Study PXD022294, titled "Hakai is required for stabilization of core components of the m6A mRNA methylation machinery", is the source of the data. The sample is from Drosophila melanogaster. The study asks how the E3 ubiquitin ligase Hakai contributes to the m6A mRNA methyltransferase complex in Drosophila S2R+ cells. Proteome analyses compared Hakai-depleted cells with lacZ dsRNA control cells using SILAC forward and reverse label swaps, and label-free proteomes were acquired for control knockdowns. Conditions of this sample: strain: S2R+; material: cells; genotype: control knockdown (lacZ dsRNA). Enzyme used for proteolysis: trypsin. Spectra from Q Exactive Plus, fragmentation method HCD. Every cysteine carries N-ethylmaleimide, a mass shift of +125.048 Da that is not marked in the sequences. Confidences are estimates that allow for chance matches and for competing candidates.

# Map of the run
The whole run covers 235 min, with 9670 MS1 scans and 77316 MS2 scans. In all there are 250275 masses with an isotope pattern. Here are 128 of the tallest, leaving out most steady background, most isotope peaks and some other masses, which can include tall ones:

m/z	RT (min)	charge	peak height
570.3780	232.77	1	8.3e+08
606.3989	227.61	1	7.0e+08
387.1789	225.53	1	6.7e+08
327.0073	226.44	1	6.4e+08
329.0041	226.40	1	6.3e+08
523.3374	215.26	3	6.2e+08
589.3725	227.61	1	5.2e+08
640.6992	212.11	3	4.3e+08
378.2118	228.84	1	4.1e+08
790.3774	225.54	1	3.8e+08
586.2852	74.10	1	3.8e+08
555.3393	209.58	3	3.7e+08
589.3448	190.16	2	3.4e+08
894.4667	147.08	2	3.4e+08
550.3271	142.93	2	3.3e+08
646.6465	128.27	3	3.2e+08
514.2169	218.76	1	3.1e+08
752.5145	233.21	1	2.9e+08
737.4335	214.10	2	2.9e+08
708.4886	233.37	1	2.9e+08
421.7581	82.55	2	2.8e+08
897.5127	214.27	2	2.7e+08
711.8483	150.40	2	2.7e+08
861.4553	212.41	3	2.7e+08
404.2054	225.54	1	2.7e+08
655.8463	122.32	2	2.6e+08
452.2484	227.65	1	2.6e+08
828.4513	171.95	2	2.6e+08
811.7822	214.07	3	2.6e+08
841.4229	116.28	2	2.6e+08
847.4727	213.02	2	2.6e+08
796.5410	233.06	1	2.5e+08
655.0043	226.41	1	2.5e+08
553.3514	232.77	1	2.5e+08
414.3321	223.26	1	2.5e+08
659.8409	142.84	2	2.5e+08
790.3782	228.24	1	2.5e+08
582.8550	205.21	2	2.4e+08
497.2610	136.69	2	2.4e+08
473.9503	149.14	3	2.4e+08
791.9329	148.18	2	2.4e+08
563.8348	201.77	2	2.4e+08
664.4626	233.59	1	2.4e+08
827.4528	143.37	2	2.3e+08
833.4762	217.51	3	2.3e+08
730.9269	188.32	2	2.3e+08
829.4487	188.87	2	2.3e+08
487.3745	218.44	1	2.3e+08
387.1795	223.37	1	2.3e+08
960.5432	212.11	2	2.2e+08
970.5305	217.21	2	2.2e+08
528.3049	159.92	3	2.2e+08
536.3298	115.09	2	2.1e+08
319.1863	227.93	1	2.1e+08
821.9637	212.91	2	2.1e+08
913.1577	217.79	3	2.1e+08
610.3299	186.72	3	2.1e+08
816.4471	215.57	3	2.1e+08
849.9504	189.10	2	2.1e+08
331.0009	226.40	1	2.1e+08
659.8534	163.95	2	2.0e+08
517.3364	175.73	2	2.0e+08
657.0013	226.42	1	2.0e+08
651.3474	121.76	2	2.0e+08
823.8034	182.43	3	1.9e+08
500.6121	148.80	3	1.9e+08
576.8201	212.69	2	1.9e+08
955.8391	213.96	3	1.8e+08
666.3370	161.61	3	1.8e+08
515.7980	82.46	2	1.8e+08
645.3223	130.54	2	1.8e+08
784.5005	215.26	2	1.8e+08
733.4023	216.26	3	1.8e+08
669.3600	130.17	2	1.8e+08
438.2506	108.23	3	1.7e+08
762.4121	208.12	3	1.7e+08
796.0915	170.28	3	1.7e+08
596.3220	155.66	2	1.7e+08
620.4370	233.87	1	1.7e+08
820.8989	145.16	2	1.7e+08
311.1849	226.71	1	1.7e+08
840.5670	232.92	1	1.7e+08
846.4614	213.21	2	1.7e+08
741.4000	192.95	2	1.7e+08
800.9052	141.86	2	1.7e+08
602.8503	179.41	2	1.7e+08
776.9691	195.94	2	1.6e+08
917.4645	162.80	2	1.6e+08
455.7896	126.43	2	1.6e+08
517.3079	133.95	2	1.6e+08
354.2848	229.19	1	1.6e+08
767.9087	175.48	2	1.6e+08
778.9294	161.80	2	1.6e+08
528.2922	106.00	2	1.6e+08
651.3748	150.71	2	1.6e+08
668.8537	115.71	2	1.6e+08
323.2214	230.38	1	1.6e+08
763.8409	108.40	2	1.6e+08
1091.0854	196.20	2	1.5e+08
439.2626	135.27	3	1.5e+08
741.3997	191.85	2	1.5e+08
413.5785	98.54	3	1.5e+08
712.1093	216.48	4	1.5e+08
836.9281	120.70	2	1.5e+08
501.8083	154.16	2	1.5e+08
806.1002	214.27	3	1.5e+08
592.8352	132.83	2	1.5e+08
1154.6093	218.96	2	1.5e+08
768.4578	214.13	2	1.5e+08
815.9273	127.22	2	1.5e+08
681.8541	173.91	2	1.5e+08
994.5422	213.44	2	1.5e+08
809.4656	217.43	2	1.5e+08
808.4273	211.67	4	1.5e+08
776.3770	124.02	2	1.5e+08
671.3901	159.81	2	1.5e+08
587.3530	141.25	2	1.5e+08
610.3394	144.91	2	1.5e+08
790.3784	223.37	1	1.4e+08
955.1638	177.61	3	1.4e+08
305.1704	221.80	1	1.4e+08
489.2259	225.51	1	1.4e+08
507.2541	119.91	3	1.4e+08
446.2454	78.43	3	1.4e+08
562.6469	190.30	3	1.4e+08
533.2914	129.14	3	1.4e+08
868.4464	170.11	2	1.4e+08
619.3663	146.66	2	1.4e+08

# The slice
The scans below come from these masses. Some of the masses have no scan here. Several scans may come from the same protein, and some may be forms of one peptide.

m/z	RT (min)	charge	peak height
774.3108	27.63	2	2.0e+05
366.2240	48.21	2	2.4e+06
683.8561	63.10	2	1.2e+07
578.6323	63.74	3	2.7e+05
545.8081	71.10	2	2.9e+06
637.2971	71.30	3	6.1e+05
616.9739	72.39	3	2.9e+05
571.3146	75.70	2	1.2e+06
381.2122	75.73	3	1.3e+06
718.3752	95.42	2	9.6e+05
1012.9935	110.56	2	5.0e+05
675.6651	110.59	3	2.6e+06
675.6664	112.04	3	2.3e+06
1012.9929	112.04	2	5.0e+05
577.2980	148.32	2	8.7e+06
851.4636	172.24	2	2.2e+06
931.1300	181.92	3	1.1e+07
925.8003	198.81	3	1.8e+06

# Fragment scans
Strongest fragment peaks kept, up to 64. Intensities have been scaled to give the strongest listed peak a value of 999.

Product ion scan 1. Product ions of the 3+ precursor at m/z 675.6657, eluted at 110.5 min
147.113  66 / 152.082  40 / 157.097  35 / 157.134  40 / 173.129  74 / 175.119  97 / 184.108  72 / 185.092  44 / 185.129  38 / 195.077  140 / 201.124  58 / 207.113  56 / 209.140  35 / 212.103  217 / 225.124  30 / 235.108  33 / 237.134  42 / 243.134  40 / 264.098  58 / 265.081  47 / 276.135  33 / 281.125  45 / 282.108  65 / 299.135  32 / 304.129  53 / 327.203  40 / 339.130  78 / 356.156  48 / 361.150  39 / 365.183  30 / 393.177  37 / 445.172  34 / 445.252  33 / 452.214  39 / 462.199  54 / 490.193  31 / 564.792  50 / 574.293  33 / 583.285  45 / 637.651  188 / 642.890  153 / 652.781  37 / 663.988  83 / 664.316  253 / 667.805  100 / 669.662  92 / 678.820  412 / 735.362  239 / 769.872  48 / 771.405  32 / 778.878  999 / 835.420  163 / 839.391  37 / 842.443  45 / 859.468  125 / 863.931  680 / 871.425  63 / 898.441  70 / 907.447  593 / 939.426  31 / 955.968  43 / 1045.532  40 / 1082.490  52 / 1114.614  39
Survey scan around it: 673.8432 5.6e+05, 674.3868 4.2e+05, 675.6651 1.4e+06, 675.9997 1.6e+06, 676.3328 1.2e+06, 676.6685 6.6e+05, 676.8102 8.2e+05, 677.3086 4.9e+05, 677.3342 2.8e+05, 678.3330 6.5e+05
Fragment annotation: 175.119 [y1 +R]; 445.252 [y4 +NVG]; 574.293 [y5 +E]; 871.425 [y8 +PAE]; 564.792 [y10++ +TR]; 678.820 [y11++ +C]; 735.362 [y12++ +I]; 778.878 [y13++ +S]; 835.420 [y14++ +I]; 863.931 [y15++ +G]; 907.447 [y16++ +S]; 955.968 [y17++ +P]; 637.651 [y17+++]; 212.103 [b2 +NP]; 299.135 [b3 +S]; 356.156 [b4 +G]; 769.872 [y13-H2O++]; 898.441 [y16-H2O++]; 195.077 [b2-NH3]; 281.125 [b3-H2O]; 282.108 [b3-NH3]; 339.130 [b4-NH3]; 452.214 [b5-NH3]; 184.108 [a2]; 669.662 [precursor-H2O+++]; 157.097 [internal VG]; 173.129 [internal IS-CO]; 185.092 [internal PS]; 201.124 [internal IS]
Likeliest peptide: NPSGISICTRPAEENVGR [0.99]

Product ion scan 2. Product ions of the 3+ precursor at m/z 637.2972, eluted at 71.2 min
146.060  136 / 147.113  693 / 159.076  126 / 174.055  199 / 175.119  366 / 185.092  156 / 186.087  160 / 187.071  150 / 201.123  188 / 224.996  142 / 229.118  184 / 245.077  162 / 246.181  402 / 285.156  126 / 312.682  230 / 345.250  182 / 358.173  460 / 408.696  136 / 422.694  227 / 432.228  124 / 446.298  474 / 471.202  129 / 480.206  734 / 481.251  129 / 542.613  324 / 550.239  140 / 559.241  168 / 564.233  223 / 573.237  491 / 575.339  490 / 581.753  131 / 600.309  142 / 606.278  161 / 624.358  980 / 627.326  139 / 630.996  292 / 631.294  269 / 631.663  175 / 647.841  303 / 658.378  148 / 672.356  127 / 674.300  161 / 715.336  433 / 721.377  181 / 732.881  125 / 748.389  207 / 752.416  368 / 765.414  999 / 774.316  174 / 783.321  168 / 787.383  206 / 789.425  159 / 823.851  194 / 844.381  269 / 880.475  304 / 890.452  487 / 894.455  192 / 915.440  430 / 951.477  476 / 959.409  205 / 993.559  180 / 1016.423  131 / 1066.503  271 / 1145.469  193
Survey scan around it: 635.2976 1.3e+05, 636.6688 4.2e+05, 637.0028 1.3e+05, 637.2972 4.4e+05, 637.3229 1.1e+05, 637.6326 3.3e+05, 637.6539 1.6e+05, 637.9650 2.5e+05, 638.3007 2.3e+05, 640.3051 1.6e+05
Fragment annotation: -
Likeliest peptide: no reliable match
Several fragments fit a peptide of similar m/z: KSDLDDLQLQQPSHKR, charge 3, m/z 636.67; its peaks: 175.119 [y1]; 624.358 [y5]; 674.300 [b6]; 752.416 [y6]; 787.383 [b7]; 880.475 [y7]; 915.440 [b8]; 993.559 [y8]

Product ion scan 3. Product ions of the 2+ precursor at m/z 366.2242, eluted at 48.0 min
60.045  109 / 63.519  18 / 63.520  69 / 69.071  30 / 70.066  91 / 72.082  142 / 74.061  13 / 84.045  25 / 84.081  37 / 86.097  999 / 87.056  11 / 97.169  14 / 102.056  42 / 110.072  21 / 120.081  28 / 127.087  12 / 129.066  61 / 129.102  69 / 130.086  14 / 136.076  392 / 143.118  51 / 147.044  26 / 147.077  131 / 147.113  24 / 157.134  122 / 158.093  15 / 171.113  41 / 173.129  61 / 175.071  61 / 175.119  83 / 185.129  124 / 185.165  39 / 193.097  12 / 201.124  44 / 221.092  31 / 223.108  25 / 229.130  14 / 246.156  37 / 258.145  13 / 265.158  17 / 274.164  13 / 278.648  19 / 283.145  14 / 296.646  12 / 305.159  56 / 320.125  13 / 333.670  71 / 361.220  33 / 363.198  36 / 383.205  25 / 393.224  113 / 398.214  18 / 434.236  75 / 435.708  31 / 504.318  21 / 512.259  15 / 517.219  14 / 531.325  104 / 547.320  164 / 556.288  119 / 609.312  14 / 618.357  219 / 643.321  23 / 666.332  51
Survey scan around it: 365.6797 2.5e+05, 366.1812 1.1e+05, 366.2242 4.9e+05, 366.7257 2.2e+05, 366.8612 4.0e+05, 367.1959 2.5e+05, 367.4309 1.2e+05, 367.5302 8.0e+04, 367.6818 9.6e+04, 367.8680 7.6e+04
Fragment annotation: 175.119 [y1 +R]; 246.156 [y2 +A]; 434.236 [y4 +ST]; 547.320 [y5 +L]; 274.164 [y5++]; 618.357 [y6 +A]; 185.129 [b2 +LA]; 158.093 [y1-NH3]; 229.130 [y2-NH3]; 265.158 [y5-H2O++]; 157.134 [a2]; 173.129 [internal LS-CO]; 201.124 [internal LS]; 60.045 [imm(S)]; 74.061 [imm(T)]; 86.097 [imm(L/I)]
Likeliest peptide: LALSTAR [0.35] / IALATSR [0.30]
Different peptides fit this precursor.
Probable co-eluting peptide: YGLVGPNGHGK, charge 3, m/z 366.86; its peaks: 147.113 [y1]; 221.092 [b2]; 398.214 [y4]; 512.259 [y5]; 609.312 [y6]; 666.332 [y7]

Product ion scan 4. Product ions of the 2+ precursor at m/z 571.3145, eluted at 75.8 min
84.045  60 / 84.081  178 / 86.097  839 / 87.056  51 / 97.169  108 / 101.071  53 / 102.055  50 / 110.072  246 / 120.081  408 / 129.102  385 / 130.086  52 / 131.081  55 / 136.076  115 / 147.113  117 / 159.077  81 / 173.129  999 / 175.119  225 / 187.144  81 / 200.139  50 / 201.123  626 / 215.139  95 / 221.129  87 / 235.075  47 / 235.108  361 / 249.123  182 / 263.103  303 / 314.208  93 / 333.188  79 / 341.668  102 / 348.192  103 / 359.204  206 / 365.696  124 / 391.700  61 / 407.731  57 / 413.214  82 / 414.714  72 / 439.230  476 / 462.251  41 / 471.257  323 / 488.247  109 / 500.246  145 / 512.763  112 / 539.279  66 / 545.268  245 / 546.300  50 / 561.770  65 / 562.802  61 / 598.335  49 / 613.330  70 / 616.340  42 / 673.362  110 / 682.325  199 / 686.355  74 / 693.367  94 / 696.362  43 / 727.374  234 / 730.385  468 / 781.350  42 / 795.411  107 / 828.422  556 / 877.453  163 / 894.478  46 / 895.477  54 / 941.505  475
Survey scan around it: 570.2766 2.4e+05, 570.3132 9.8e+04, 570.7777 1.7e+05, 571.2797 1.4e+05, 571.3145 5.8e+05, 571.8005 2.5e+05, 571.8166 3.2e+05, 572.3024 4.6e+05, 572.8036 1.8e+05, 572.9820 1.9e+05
Fragment annotation: 147.113 [y1 +K]; 413.214 [y3 +HE]; 500.246 [y4 +S]; 613.330 [y5 +I]; 727.374 [y6 +N]; 828.422 [y7 +T]; 414.714 [y7++]; 941.505 [y8 +I]; 471.257 [y8++]; 201.123 [b2 +SI]; 314.208 [b3 +I]; 129.102 [y1-H2O]; 130.086 [y1-NH3]; 462.251 [y8-H2O++]; 173.129 [a2]; 562.802 [precursor-NH3++]; 187.144 [internal IT-CO]; 215.139 [internal IT]; 84.045 [imm(E-H2O)]; 84.081 [imm(K-NH3)]; 86.097 [imm(L/I)]; 87.056 [imm(N)]; 102.055 [imm(E)]; 110.072 [imm(H)]
Likeliest peptide: SIITNISHEK [0.99]
Probable co-eluting peptide: DFFGGKEPSR, charge 2, m/z 570.28; its peaks: 175.119 [y1]; 263.103 [b2]; 359.204 [y3]; 488.247 [y4]; 616.340 [y5]; 673.362 [y6]; 730.385 [y7]; 781.350 [b7]; 877.453 [y8]

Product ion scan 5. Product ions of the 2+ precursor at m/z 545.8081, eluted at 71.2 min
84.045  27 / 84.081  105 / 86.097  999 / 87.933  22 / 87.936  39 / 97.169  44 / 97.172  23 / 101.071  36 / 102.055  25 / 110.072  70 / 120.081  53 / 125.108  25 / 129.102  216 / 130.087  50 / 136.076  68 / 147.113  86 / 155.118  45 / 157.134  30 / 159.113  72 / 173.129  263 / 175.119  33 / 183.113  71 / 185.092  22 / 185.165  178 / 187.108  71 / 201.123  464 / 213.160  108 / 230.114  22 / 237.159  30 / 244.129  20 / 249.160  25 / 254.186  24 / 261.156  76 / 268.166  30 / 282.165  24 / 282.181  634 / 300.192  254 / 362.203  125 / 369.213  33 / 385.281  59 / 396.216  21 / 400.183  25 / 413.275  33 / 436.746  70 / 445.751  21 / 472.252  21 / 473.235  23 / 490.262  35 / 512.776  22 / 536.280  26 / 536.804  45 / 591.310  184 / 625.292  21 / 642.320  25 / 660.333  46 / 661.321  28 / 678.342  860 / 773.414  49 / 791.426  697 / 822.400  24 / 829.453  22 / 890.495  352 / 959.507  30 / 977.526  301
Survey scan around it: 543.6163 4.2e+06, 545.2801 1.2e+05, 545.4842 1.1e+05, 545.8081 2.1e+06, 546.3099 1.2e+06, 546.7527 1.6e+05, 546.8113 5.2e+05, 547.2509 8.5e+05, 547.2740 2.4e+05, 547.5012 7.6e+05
Fragment annotation: 147.113 [y1 +K]; 261.156 [y2 +N]; 362.203 [y3 +T]; 490.262 [y4 +Q]; 591.310 [y5 +T]; 678.342 [y6 +S]; 791.426 [y7 +L]; 396.216 [y7++]; 890.495 [y8 +V]; 445.751 [y8++]; 977.526 [y9 +S]; 201.123 [b2 +LS]; 300.192 [b3 +V]; 413.275 [b4 +L]; 129.102 [y1-H2O]; 130.087 [y1-NH3]; 244.129 [y2-NH3]; 472.252 [y4-H2O]; 473.235 [y4-NH3]; 660.333 [y6-H2O]; 661.321 [y6-NH3]; 773.414 [y7-H2O]; 436.746 [y8-H2O++]; 959.507 [y9-H2O]; 183.113 [b2-H2O]; 282.181 [b3-H2O]; 173.129 [a2]; 385.281 [a4]; 536.804 [precursor-H2O++]; 159.113 [internal SV-CO]; 185.165 [internal VL-CO]; 187.108 [internal SV]; 213.160 [internal VL]; 230.114 [internal TQ]; 84.045 [imm(Q-NH3)]; 84.081 [imm(K-NH3)]; 86.097 [imm(L/I)]; 101.071 [imm(Q)]
Likeliest peptide: LSVLSTQTNK [0.99]

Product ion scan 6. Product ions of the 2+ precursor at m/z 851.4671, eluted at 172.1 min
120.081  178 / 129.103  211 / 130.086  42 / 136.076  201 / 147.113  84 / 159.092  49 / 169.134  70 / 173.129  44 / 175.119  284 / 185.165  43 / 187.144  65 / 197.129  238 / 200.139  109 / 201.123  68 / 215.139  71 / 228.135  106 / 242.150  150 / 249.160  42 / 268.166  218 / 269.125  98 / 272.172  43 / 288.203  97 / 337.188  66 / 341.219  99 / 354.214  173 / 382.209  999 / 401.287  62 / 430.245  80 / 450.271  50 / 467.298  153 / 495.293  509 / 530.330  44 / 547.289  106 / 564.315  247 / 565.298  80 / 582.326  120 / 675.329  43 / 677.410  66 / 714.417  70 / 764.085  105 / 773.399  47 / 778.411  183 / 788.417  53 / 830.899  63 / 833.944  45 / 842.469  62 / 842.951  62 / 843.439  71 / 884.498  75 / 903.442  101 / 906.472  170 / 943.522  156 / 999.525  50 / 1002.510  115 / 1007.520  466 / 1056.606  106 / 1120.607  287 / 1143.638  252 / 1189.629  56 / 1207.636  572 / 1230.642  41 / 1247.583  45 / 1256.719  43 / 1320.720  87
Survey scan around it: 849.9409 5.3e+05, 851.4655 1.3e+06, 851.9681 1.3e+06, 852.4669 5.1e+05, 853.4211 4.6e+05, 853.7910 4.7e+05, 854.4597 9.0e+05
Fragment annotation: -
Likeliest peptide: unassigned

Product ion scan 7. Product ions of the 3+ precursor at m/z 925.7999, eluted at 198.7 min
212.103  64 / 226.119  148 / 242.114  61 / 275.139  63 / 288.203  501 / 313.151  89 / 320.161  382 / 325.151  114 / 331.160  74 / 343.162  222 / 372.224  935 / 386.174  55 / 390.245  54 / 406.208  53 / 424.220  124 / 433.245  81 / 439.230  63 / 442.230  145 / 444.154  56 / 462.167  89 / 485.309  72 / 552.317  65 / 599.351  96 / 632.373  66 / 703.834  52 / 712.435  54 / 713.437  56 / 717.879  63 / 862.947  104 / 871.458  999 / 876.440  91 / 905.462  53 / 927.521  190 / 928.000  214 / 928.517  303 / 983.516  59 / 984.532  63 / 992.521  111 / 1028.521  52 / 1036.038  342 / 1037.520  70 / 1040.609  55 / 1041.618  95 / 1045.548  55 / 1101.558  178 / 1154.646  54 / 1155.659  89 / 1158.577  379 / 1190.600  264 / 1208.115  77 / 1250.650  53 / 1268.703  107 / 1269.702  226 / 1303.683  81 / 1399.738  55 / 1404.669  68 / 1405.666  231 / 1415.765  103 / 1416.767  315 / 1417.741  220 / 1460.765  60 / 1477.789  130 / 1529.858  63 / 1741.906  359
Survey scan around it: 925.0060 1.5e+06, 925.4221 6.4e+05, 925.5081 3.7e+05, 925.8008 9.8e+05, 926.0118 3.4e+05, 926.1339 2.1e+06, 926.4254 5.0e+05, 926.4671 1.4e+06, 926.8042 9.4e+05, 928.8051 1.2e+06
Fragment annotation: 390.245 [y3 +SKR]; 632.373 [y5 +LE]; 876.440 [y7 +ED]; 1190.600 [y10 +SNL]; 1303.683 [y11 +I]; 1741.906 [y15]; 871.458 [y15++]; 928.000 [y16++ +I]; 992.521 [y17++ +E]; 1036.038 [y18++ +S]; 1101.558 [y19++ +M]; 1158.577 [y20++ +N]; 1208.115 [y21++ +V]; 862.947 [y15-NH3++]; 983.516 [y17-H2O++]; 242.114 [b3-H2O]; 343.162 [b4-H2O]; 442.230 [b5-H2O]; 212.103 [internal PN]; 439.230 [internal PNIN]; 462.167 [internal NMSE]; 552.317 [internal PNINI]
Likeliest peptide: ASTTVNMSEIPNINISNLEDLESKR [0.99]
Probable co-eluting peptide: TAFIFNNLSQLNIPQK, charge 2, m/z 924.51; its peaks: 320.161 [b3]; 372.224 [y3]; 433.245 [b4]; 485.309 [y4]; 599.351 [y5]; 712.435 [y6]; 927.521 [y8]; 1040.609 [y9]; 1154.646 [y10]; 1268.703 [y11]; 1415.765 [y12]

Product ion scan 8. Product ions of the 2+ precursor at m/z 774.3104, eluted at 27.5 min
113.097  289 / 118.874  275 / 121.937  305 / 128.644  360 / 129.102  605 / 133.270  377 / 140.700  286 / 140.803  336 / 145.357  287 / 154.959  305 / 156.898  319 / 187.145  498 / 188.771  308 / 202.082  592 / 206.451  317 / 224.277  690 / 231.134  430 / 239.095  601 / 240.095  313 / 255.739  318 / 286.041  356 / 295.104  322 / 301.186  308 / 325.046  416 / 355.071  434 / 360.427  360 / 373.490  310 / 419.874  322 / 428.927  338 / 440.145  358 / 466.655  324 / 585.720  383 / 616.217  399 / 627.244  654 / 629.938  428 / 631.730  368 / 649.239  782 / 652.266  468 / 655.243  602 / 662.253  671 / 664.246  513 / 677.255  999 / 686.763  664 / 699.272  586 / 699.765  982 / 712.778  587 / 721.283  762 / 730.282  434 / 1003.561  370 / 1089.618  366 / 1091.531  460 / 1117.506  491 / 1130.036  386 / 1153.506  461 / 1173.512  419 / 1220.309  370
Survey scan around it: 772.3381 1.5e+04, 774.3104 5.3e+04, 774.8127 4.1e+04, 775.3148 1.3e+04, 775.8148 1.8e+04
Fragment annotation: -
Likeliest peptide: unidentified

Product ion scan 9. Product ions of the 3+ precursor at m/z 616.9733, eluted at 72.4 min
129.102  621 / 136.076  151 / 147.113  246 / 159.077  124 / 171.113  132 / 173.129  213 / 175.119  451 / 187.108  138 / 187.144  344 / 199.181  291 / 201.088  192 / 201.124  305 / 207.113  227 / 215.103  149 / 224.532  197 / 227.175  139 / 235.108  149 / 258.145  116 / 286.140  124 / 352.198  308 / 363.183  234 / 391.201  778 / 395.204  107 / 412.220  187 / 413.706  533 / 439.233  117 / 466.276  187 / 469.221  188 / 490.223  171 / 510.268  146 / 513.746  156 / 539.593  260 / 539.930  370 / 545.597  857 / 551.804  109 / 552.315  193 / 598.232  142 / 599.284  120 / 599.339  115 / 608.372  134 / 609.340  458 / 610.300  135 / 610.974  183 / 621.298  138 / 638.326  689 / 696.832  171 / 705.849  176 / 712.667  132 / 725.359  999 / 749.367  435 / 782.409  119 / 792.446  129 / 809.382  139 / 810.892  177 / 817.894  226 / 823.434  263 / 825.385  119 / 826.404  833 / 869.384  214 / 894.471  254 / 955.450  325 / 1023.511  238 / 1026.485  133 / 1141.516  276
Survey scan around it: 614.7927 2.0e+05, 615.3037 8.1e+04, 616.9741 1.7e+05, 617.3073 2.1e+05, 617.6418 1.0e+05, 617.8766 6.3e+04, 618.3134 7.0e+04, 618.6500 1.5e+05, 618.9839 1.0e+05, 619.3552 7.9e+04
Fragment annotation: 175.119 [y1 +R]; 466.276 [y3 +YK]; 638.326 [y5 +GD]; 725.359 [y6 +S]; 363.183 [y6++]; 826.404 [y7 +T]; 413.706 [y7++]; 955.450 [y8 +E]; 1026.485 [y9 +A]; 513.746 [y9++]; 1141.516 [y10 +D]; 705.849 [y13++ +AVV]; 749.367 [y14++ +S]; 817.894 [y15++ +H]; 545.597 [y15+++]; 352.198 [b3 +TLH]; 439.233 [b4 +S]; 510.268 [b5 +A]; 609.340 [b6 +V]; 823.434 [b8 +VD]; 412.220 [b8++]; 894.471 [b9 +A]; 1023.511 [b10 +E]; 621.298 [y5-NH3]; 809.382 [y7-NH3]; 469.221 [y8-H2O++]; 187.144 [a2]; 610.974 [precursor-H2O+++]; 159.077 [internal SA]; 171.113 [internal AV]; 187.108 [internal VD-CO]; 201.088 [internal AE]; 215.103 [internal VD]; 258.145 [internal SAV]; 286.140 [internal VDA]; 395.204 [internal HSAV]; 136.076 [imm(Y)]
Likeliest peptide: TLHSAVVDAETSGDYKR [0.99]

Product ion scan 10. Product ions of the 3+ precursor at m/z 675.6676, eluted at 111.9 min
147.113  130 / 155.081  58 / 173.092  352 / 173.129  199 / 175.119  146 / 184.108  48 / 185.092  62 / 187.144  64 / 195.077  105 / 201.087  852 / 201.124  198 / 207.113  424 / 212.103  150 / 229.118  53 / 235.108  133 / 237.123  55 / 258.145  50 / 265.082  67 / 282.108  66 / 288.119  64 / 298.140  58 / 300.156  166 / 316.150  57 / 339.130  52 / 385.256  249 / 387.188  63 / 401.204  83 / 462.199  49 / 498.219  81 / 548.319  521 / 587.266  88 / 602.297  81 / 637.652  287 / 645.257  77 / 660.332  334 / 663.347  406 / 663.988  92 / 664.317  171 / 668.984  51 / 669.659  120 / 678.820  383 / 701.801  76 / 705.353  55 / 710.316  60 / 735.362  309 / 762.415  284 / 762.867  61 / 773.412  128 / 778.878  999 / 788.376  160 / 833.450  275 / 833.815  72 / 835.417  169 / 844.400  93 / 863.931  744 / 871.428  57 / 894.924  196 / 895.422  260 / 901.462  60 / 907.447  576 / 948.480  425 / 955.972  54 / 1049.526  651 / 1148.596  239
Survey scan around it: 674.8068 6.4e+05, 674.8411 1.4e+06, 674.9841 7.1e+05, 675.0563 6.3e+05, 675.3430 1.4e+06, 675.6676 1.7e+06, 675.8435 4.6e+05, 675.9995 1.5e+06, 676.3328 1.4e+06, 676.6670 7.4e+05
The same precursor as scan 1. The peaks in common include scan 1's y11++, y12++, y13++, y14++, y15++, y16++, y17++ and y17+++.
Fragment annotation: 175.119 [y1 +R]; 871.428 [y8]; 678.820 [y11++ +CTR]; 735.362 [y12++ +I]; 778.878 [y13++ +S]; 835.417 [y14++ +I]; 863.931 [y15++ +G]; 907.447 [y16++ +S]; 955.972 [y17++ +P]; 637.652 [y17+++]; 212.103 [b2 +NP]; 195.077 [b2-NH3]; 282.108 [b3-NH3]; 339.130 [b4-NH3]; 184.108 [a2]; 669.659 [precursor-H2O+++]; 258.145 [internal SGI]; 298.140 [internal PAE]
Likeliest peptide: NPSGISICTRPAEENVGR [0.99]
Probable co-eluting peptide: AEVTDAVDYPIR, charge 2, m/z 674.84; its peaks: 201.087 [b2]; 300.156 [b3]; 385.256 [y3]; 401.204 [b4]; 548.319 [y4]; 587.266 [b6]; 663.347 [y5]; 762.415 [y6]; 833.450 [y7]; 948.480 [y8]; 1049.526 [y9]; 1148.596 [y10]

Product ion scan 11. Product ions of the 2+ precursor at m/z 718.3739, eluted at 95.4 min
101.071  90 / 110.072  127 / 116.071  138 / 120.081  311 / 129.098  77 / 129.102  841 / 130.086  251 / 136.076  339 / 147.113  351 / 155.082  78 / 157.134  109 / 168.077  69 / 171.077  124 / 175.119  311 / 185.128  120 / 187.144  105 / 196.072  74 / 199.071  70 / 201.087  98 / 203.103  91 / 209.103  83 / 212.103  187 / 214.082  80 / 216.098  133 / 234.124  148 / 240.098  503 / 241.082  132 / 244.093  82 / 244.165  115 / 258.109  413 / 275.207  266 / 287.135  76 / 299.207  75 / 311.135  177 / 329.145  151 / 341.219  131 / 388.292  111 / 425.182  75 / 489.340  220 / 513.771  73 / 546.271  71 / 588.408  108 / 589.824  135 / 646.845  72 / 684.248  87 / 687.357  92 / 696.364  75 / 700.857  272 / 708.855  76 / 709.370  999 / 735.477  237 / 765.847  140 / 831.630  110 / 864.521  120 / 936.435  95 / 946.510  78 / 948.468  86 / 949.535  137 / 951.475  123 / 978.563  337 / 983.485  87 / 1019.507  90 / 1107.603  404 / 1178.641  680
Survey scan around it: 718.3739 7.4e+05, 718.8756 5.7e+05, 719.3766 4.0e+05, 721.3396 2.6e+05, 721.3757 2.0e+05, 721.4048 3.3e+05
Fragment annotation: -
Likeliest peptide: no peptide assigned

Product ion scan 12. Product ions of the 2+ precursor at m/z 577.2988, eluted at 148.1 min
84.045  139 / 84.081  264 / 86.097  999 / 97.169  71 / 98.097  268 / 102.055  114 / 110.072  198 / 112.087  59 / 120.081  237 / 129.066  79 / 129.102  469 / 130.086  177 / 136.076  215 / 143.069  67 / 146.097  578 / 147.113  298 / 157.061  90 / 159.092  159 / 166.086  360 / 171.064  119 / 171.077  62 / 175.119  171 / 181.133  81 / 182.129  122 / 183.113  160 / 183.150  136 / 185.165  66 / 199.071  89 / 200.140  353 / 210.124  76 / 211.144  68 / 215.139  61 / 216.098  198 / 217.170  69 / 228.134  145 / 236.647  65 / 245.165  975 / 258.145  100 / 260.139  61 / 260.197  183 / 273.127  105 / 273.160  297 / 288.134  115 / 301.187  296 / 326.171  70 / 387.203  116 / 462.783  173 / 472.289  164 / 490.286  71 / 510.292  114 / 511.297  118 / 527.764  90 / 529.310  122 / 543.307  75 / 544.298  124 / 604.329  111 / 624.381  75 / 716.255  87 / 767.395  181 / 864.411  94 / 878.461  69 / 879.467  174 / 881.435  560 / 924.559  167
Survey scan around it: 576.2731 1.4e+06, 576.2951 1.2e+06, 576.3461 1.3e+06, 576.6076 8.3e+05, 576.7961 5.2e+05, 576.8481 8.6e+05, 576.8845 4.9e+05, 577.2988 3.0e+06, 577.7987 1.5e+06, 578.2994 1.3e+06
Fragment annotation: -
Likeliest peptide: unidentified

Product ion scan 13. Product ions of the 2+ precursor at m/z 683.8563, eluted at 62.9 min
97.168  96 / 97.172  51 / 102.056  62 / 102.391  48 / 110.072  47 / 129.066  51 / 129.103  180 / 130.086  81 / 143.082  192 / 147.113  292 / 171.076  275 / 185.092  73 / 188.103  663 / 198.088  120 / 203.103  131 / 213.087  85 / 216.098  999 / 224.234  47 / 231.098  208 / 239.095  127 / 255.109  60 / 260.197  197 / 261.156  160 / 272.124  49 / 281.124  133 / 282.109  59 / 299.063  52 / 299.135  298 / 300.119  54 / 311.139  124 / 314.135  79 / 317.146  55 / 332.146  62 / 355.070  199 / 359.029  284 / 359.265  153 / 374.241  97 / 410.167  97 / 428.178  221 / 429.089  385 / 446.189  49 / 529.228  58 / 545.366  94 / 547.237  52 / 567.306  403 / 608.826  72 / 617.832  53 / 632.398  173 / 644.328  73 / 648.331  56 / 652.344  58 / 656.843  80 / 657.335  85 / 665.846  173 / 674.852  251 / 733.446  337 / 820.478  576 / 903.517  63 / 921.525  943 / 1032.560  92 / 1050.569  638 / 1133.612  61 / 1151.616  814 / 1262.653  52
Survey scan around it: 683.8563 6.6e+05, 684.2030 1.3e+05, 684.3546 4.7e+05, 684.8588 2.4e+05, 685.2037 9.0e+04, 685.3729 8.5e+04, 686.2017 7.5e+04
Fragment annotation: 147.113 [y1 +K]; 260.197 [y2 +I]; 359.265 [y3 +V]; 545.366 [y5 +SV]; 632.398 [y6 +S]; 733.446 [y7 +T]; 820.478 [y8 +S]; 921.525 [y9 +T]; 1050.569 [y10 +E]; 1151.616 [y11 +T]; 216.098 [b2 +NT]; 317.146 [b3 +T]; 446.189 [b4 +E]; 547.237 [b5 +T]; 129.103 [y1-H2O]; 130.086 [y1-NH3]; 903.517 [y9-H2O]; 1032.560 [y10-H2O]; 1133.612 [y11-H2O]; 567.306 [y11-H2O++]; 617.832 [y12-H2O++]; 198.088 [b2-H2O]; 299.135 [b3-H2O]; 300.119 [b3-NH3]; 428.178 [b4-H2O]; 529.228 [b5-H2O]; 188.103 [a2]; 674.852 [precursor-H2O++]; 185.092 [internal TT-H2O]; 203.103 [internal TT]; 213.087 [internal TE-H2O]; 231.098 [internal TE]; 314.135 [internal TTE-H2O]; 332.146 [internal TTE]; 102.056 [imm(E)]
Likeliest peptide: NTTETSTSSVVIK [0.99]

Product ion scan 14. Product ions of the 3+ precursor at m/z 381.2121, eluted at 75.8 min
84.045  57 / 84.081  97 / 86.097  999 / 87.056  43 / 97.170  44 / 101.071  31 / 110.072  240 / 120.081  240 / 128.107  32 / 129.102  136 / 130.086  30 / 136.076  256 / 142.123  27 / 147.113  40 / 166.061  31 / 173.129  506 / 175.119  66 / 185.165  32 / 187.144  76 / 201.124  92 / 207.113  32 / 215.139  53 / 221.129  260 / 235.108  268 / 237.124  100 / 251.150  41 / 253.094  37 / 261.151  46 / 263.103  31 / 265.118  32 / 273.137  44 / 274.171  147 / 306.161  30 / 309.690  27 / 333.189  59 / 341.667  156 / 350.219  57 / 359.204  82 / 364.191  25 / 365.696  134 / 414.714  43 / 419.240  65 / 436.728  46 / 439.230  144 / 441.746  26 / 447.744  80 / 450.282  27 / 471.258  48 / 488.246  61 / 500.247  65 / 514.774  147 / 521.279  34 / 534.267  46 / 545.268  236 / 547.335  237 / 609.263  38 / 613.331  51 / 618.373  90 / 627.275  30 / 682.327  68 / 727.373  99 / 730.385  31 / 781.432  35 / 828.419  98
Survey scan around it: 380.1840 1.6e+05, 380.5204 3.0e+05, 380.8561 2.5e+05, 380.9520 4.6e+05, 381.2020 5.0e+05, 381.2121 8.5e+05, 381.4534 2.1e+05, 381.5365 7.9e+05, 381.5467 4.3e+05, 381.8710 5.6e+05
Same neutral mass as scan 4, in a different charge state and at about the same time. The peaks in common include scan 4's b2, y1, y4, y5, y6, y7, y7++ and y8++.
Fragment annotation: 147.113 [y1 +K]; 207.113 [y3++ +HE]; 500.247 [y4 +S]; 613.331 [y5 +I]; 727.373 [y6 +N]; 364.191 [y6++]; 828.419 [y7 +T]; 414.714 [y7++]; 471.258 [y8++ +I]; 201.124 [b2 +SI]; 129.102 [y1-H2O]; 130.086 [y1-NH3]; 173.129 [a2]; 84.045 [imm(E-H2O)]; 84.081 [imm(K-NH3)]; 86.097 [imm(L/I)]; 87.056 [imm(N)]; 110.072 [imm(H)]
Likeliest peptide: SIITNISHEK [0.99]

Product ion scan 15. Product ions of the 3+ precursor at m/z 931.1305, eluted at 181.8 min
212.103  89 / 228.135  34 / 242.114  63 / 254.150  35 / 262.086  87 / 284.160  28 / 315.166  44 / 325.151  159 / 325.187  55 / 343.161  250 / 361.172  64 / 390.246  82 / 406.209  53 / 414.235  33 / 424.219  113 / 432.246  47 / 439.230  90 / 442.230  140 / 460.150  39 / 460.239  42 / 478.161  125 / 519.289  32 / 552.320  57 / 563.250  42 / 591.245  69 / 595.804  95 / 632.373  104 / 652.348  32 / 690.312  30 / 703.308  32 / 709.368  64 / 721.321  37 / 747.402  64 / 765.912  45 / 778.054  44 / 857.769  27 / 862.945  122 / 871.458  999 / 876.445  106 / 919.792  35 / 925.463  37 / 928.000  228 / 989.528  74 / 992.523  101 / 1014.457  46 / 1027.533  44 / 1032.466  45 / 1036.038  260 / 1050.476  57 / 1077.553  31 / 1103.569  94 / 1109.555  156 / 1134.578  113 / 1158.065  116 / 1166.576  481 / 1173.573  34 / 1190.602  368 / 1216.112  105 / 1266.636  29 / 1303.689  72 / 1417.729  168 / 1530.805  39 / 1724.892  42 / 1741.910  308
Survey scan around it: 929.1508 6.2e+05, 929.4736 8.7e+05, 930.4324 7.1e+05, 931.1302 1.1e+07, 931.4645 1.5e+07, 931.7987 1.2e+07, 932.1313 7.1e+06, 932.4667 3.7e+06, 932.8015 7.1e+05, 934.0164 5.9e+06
Against scan 7, the neutral mass is about 15.99 Da heavier. Recurring here: that scan's y7, y10, y11, y15, y15++, y16++, y17++ and y18++. Shifted by that mass, divided by the ion's charge: that scan's y19++ to 1109.555, y20++ to 1166.576, y21++ to 1216.112.
Fragment annotation: 390.246 [y3 +SKR]; 519.289 [y4 +E]; 632.373 [y5 +L]; 747.402 [y6 +D]; 876.445 [y7 +E]; 989.528 [y8 +L]; 1103.569 [y9 +N]; 1190.602 [y10 +S]; 595.804 [y10++]; 1303.689 [y11 +I]; 652.348 [y11++]; 1417.729 [y12 +N]; 709.368 [y12++]; 1530.805 [y13 +I]; 765.912 [y13++]; 1741.910 [y15 +PN]; 871.458 [y15++]; 928.000 [y16++ +I]; 992.523 [y17++ +E]; 1036.038 [y18++ +S]; 1109.555 [y19++ +M[Oxidation]]; 1166.576 [y20++ +N]; 1216.112 [y21++ +V]; 1266.636 [y22++ +T]; 361.172 [b4]; 460.239 [b5 +V]; 721.321 [b7 +NM[Oxidation]]; 1050.476 [b10 +SEI]; 1173.573 [y10-NH3]; 1724.892 [y15-NH3]; 862.945 [y15-NH3++]; 1027.533 [y18-NH3++]; 1077.553 [y19-CH4SO++]; 1134.578 [y20-CH4SO++]; 1158.065 [y20-NH3++]; 242.114 [b3-H2O]; 343.161 [b4-H2O]; 442.230 [b5-H2O]; 703.308 [b7-H2O]; 1032.466 [b10-H2O]; 432.246 [a5]; 925.463 [precursor-NH3+++]; 212.103 [internal PN]; 228.135 [internal NI]; 262.086 [internal NM[Oxidation]]; 315.166 [internal TVN]; 325.187 [internal IPN]; 439.230 [internal PNIN]; 478.161 [internal NM[Oxidation]SE]
Likeliest peptide: ASTTVNM[Oxidation]SEIPNINISNLEDLESKR [0.99]

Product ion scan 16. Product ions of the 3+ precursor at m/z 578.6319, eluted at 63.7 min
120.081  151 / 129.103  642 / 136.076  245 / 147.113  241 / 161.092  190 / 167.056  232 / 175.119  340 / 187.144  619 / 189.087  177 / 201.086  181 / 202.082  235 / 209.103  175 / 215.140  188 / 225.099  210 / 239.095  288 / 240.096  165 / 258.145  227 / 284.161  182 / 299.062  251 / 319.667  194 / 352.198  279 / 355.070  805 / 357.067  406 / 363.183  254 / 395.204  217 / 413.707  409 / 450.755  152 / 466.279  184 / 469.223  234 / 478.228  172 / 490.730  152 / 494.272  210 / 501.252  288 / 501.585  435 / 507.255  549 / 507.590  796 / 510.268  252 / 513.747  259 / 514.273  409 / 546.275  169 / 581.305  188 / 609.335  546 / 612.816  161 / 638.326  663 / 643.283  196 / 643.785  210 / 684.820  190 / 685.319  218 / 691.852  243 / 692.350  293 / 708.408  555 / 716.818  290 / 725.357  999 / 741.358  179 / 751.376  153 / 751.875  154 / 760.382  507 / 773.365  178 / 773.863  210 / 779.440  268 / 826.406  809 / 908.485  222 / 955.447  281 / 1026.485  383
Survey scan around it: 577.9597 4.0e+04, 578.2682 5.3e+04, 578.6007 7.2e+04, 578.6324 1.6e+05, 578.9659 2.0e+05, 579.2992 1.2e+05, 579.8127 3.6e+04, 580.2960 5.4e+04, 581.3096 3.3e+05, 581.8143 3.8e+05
Fragment annotation: 175.119 [y1 +R]; 466.279 [y3 +YK]; 581.305 [y4 +D]; 638.326 [y5 +G]; 319.667 [y5++]; 725.357 [y6 +S]; 363.183 [y6++]; 826.406 [y7 +T]; 413.707 [y7++]; 955.447 [y8 +E]; 478.228 [y8++]; 1026.485 [y9 +A]; 513.747 [y9++]; 612.816 [y11++ +VV]; 691.852 [y13++ +SA]; 760.382 [y14++ +H]; 507.255 [y14+++]; 215.140 [b2 +TL]; 352.198 [b3 +H]; 510.268 [b5 +SA]; 609.335 [b6 +V]; 708.408 [b7 +V]; 779.440 [b8 +A]; 908.485 [b9 +E]; 469.223 [y8-H2O++]; 751.376 [y14-H2O++]; 187.144 [a2]; 161.092 [internal TS-CO]; 189.087 [internal TS]; 201.086 [internal AE]; 225.099 [internal HS]; 258.145 [internal SAV]; 395.204 [internal HSAV]; 136.076 [imm(Y)]; 507.590 [y14+++ iso1]; 692.350 [y13++ iso1]; 751.875 [y14-H2O++ iso1]
Likeliest peptide: TLHSAVVAETSGDYKR [0.99]

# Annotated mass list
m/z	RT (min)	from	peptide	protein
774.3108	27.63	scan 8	unknown	-
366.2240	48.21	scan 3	LALSTAR (only a guess)	-
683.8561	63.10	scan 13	NTTETSTSSVVIK	l(2)gl
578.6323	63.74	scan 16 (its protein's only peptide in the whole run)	TLHSAVVAETSGDYKR	AnnX-RA (rests on one peptide)
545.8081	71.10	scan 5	LSVLSTQTNK	l(2)gl
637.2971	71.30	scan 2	unknown	-
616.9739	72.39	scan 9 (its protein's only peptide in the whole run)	TLHSAVVDAETSGDYKR	AnxB10 (rests on one peptide)
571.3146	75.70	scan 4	SIITNISHEK	l(2)gl
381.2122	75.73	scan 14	SIITNISHEK	l(2)gl
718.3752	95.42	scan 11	unknown	-
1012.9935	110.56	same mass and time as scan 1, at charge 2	NPSGISICTRPAEENVGR	l(2)gl
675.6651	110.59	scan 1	NPSGISICTRPAEENVGR	l(2)gl
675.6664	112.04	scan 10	NPSGISICTRPAEENVGR	l(2)gl
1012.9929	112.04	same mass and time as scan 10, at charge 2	NPSGISICTRPAEENVGR	l(2)gl
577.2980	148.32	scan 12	unknown	-
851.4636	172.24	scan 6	unknown	-
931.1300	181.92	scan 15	ASTTVNM[Oxidation]SEIPNINISNLEDLESKR	l(2)gl
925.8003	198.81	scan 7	ASTTVNMSEIPNINISNLEDLESKR	l(2)gl

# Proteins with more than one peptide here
- Scans 1, 4, 5, 7, 10, 13, 14 and 15: 5 peptides of Lethal(2) giant larvae protein (l(2)gl, P08111). These scans cover residues 1011-1028 and 1085-1142 of its 1161 residues.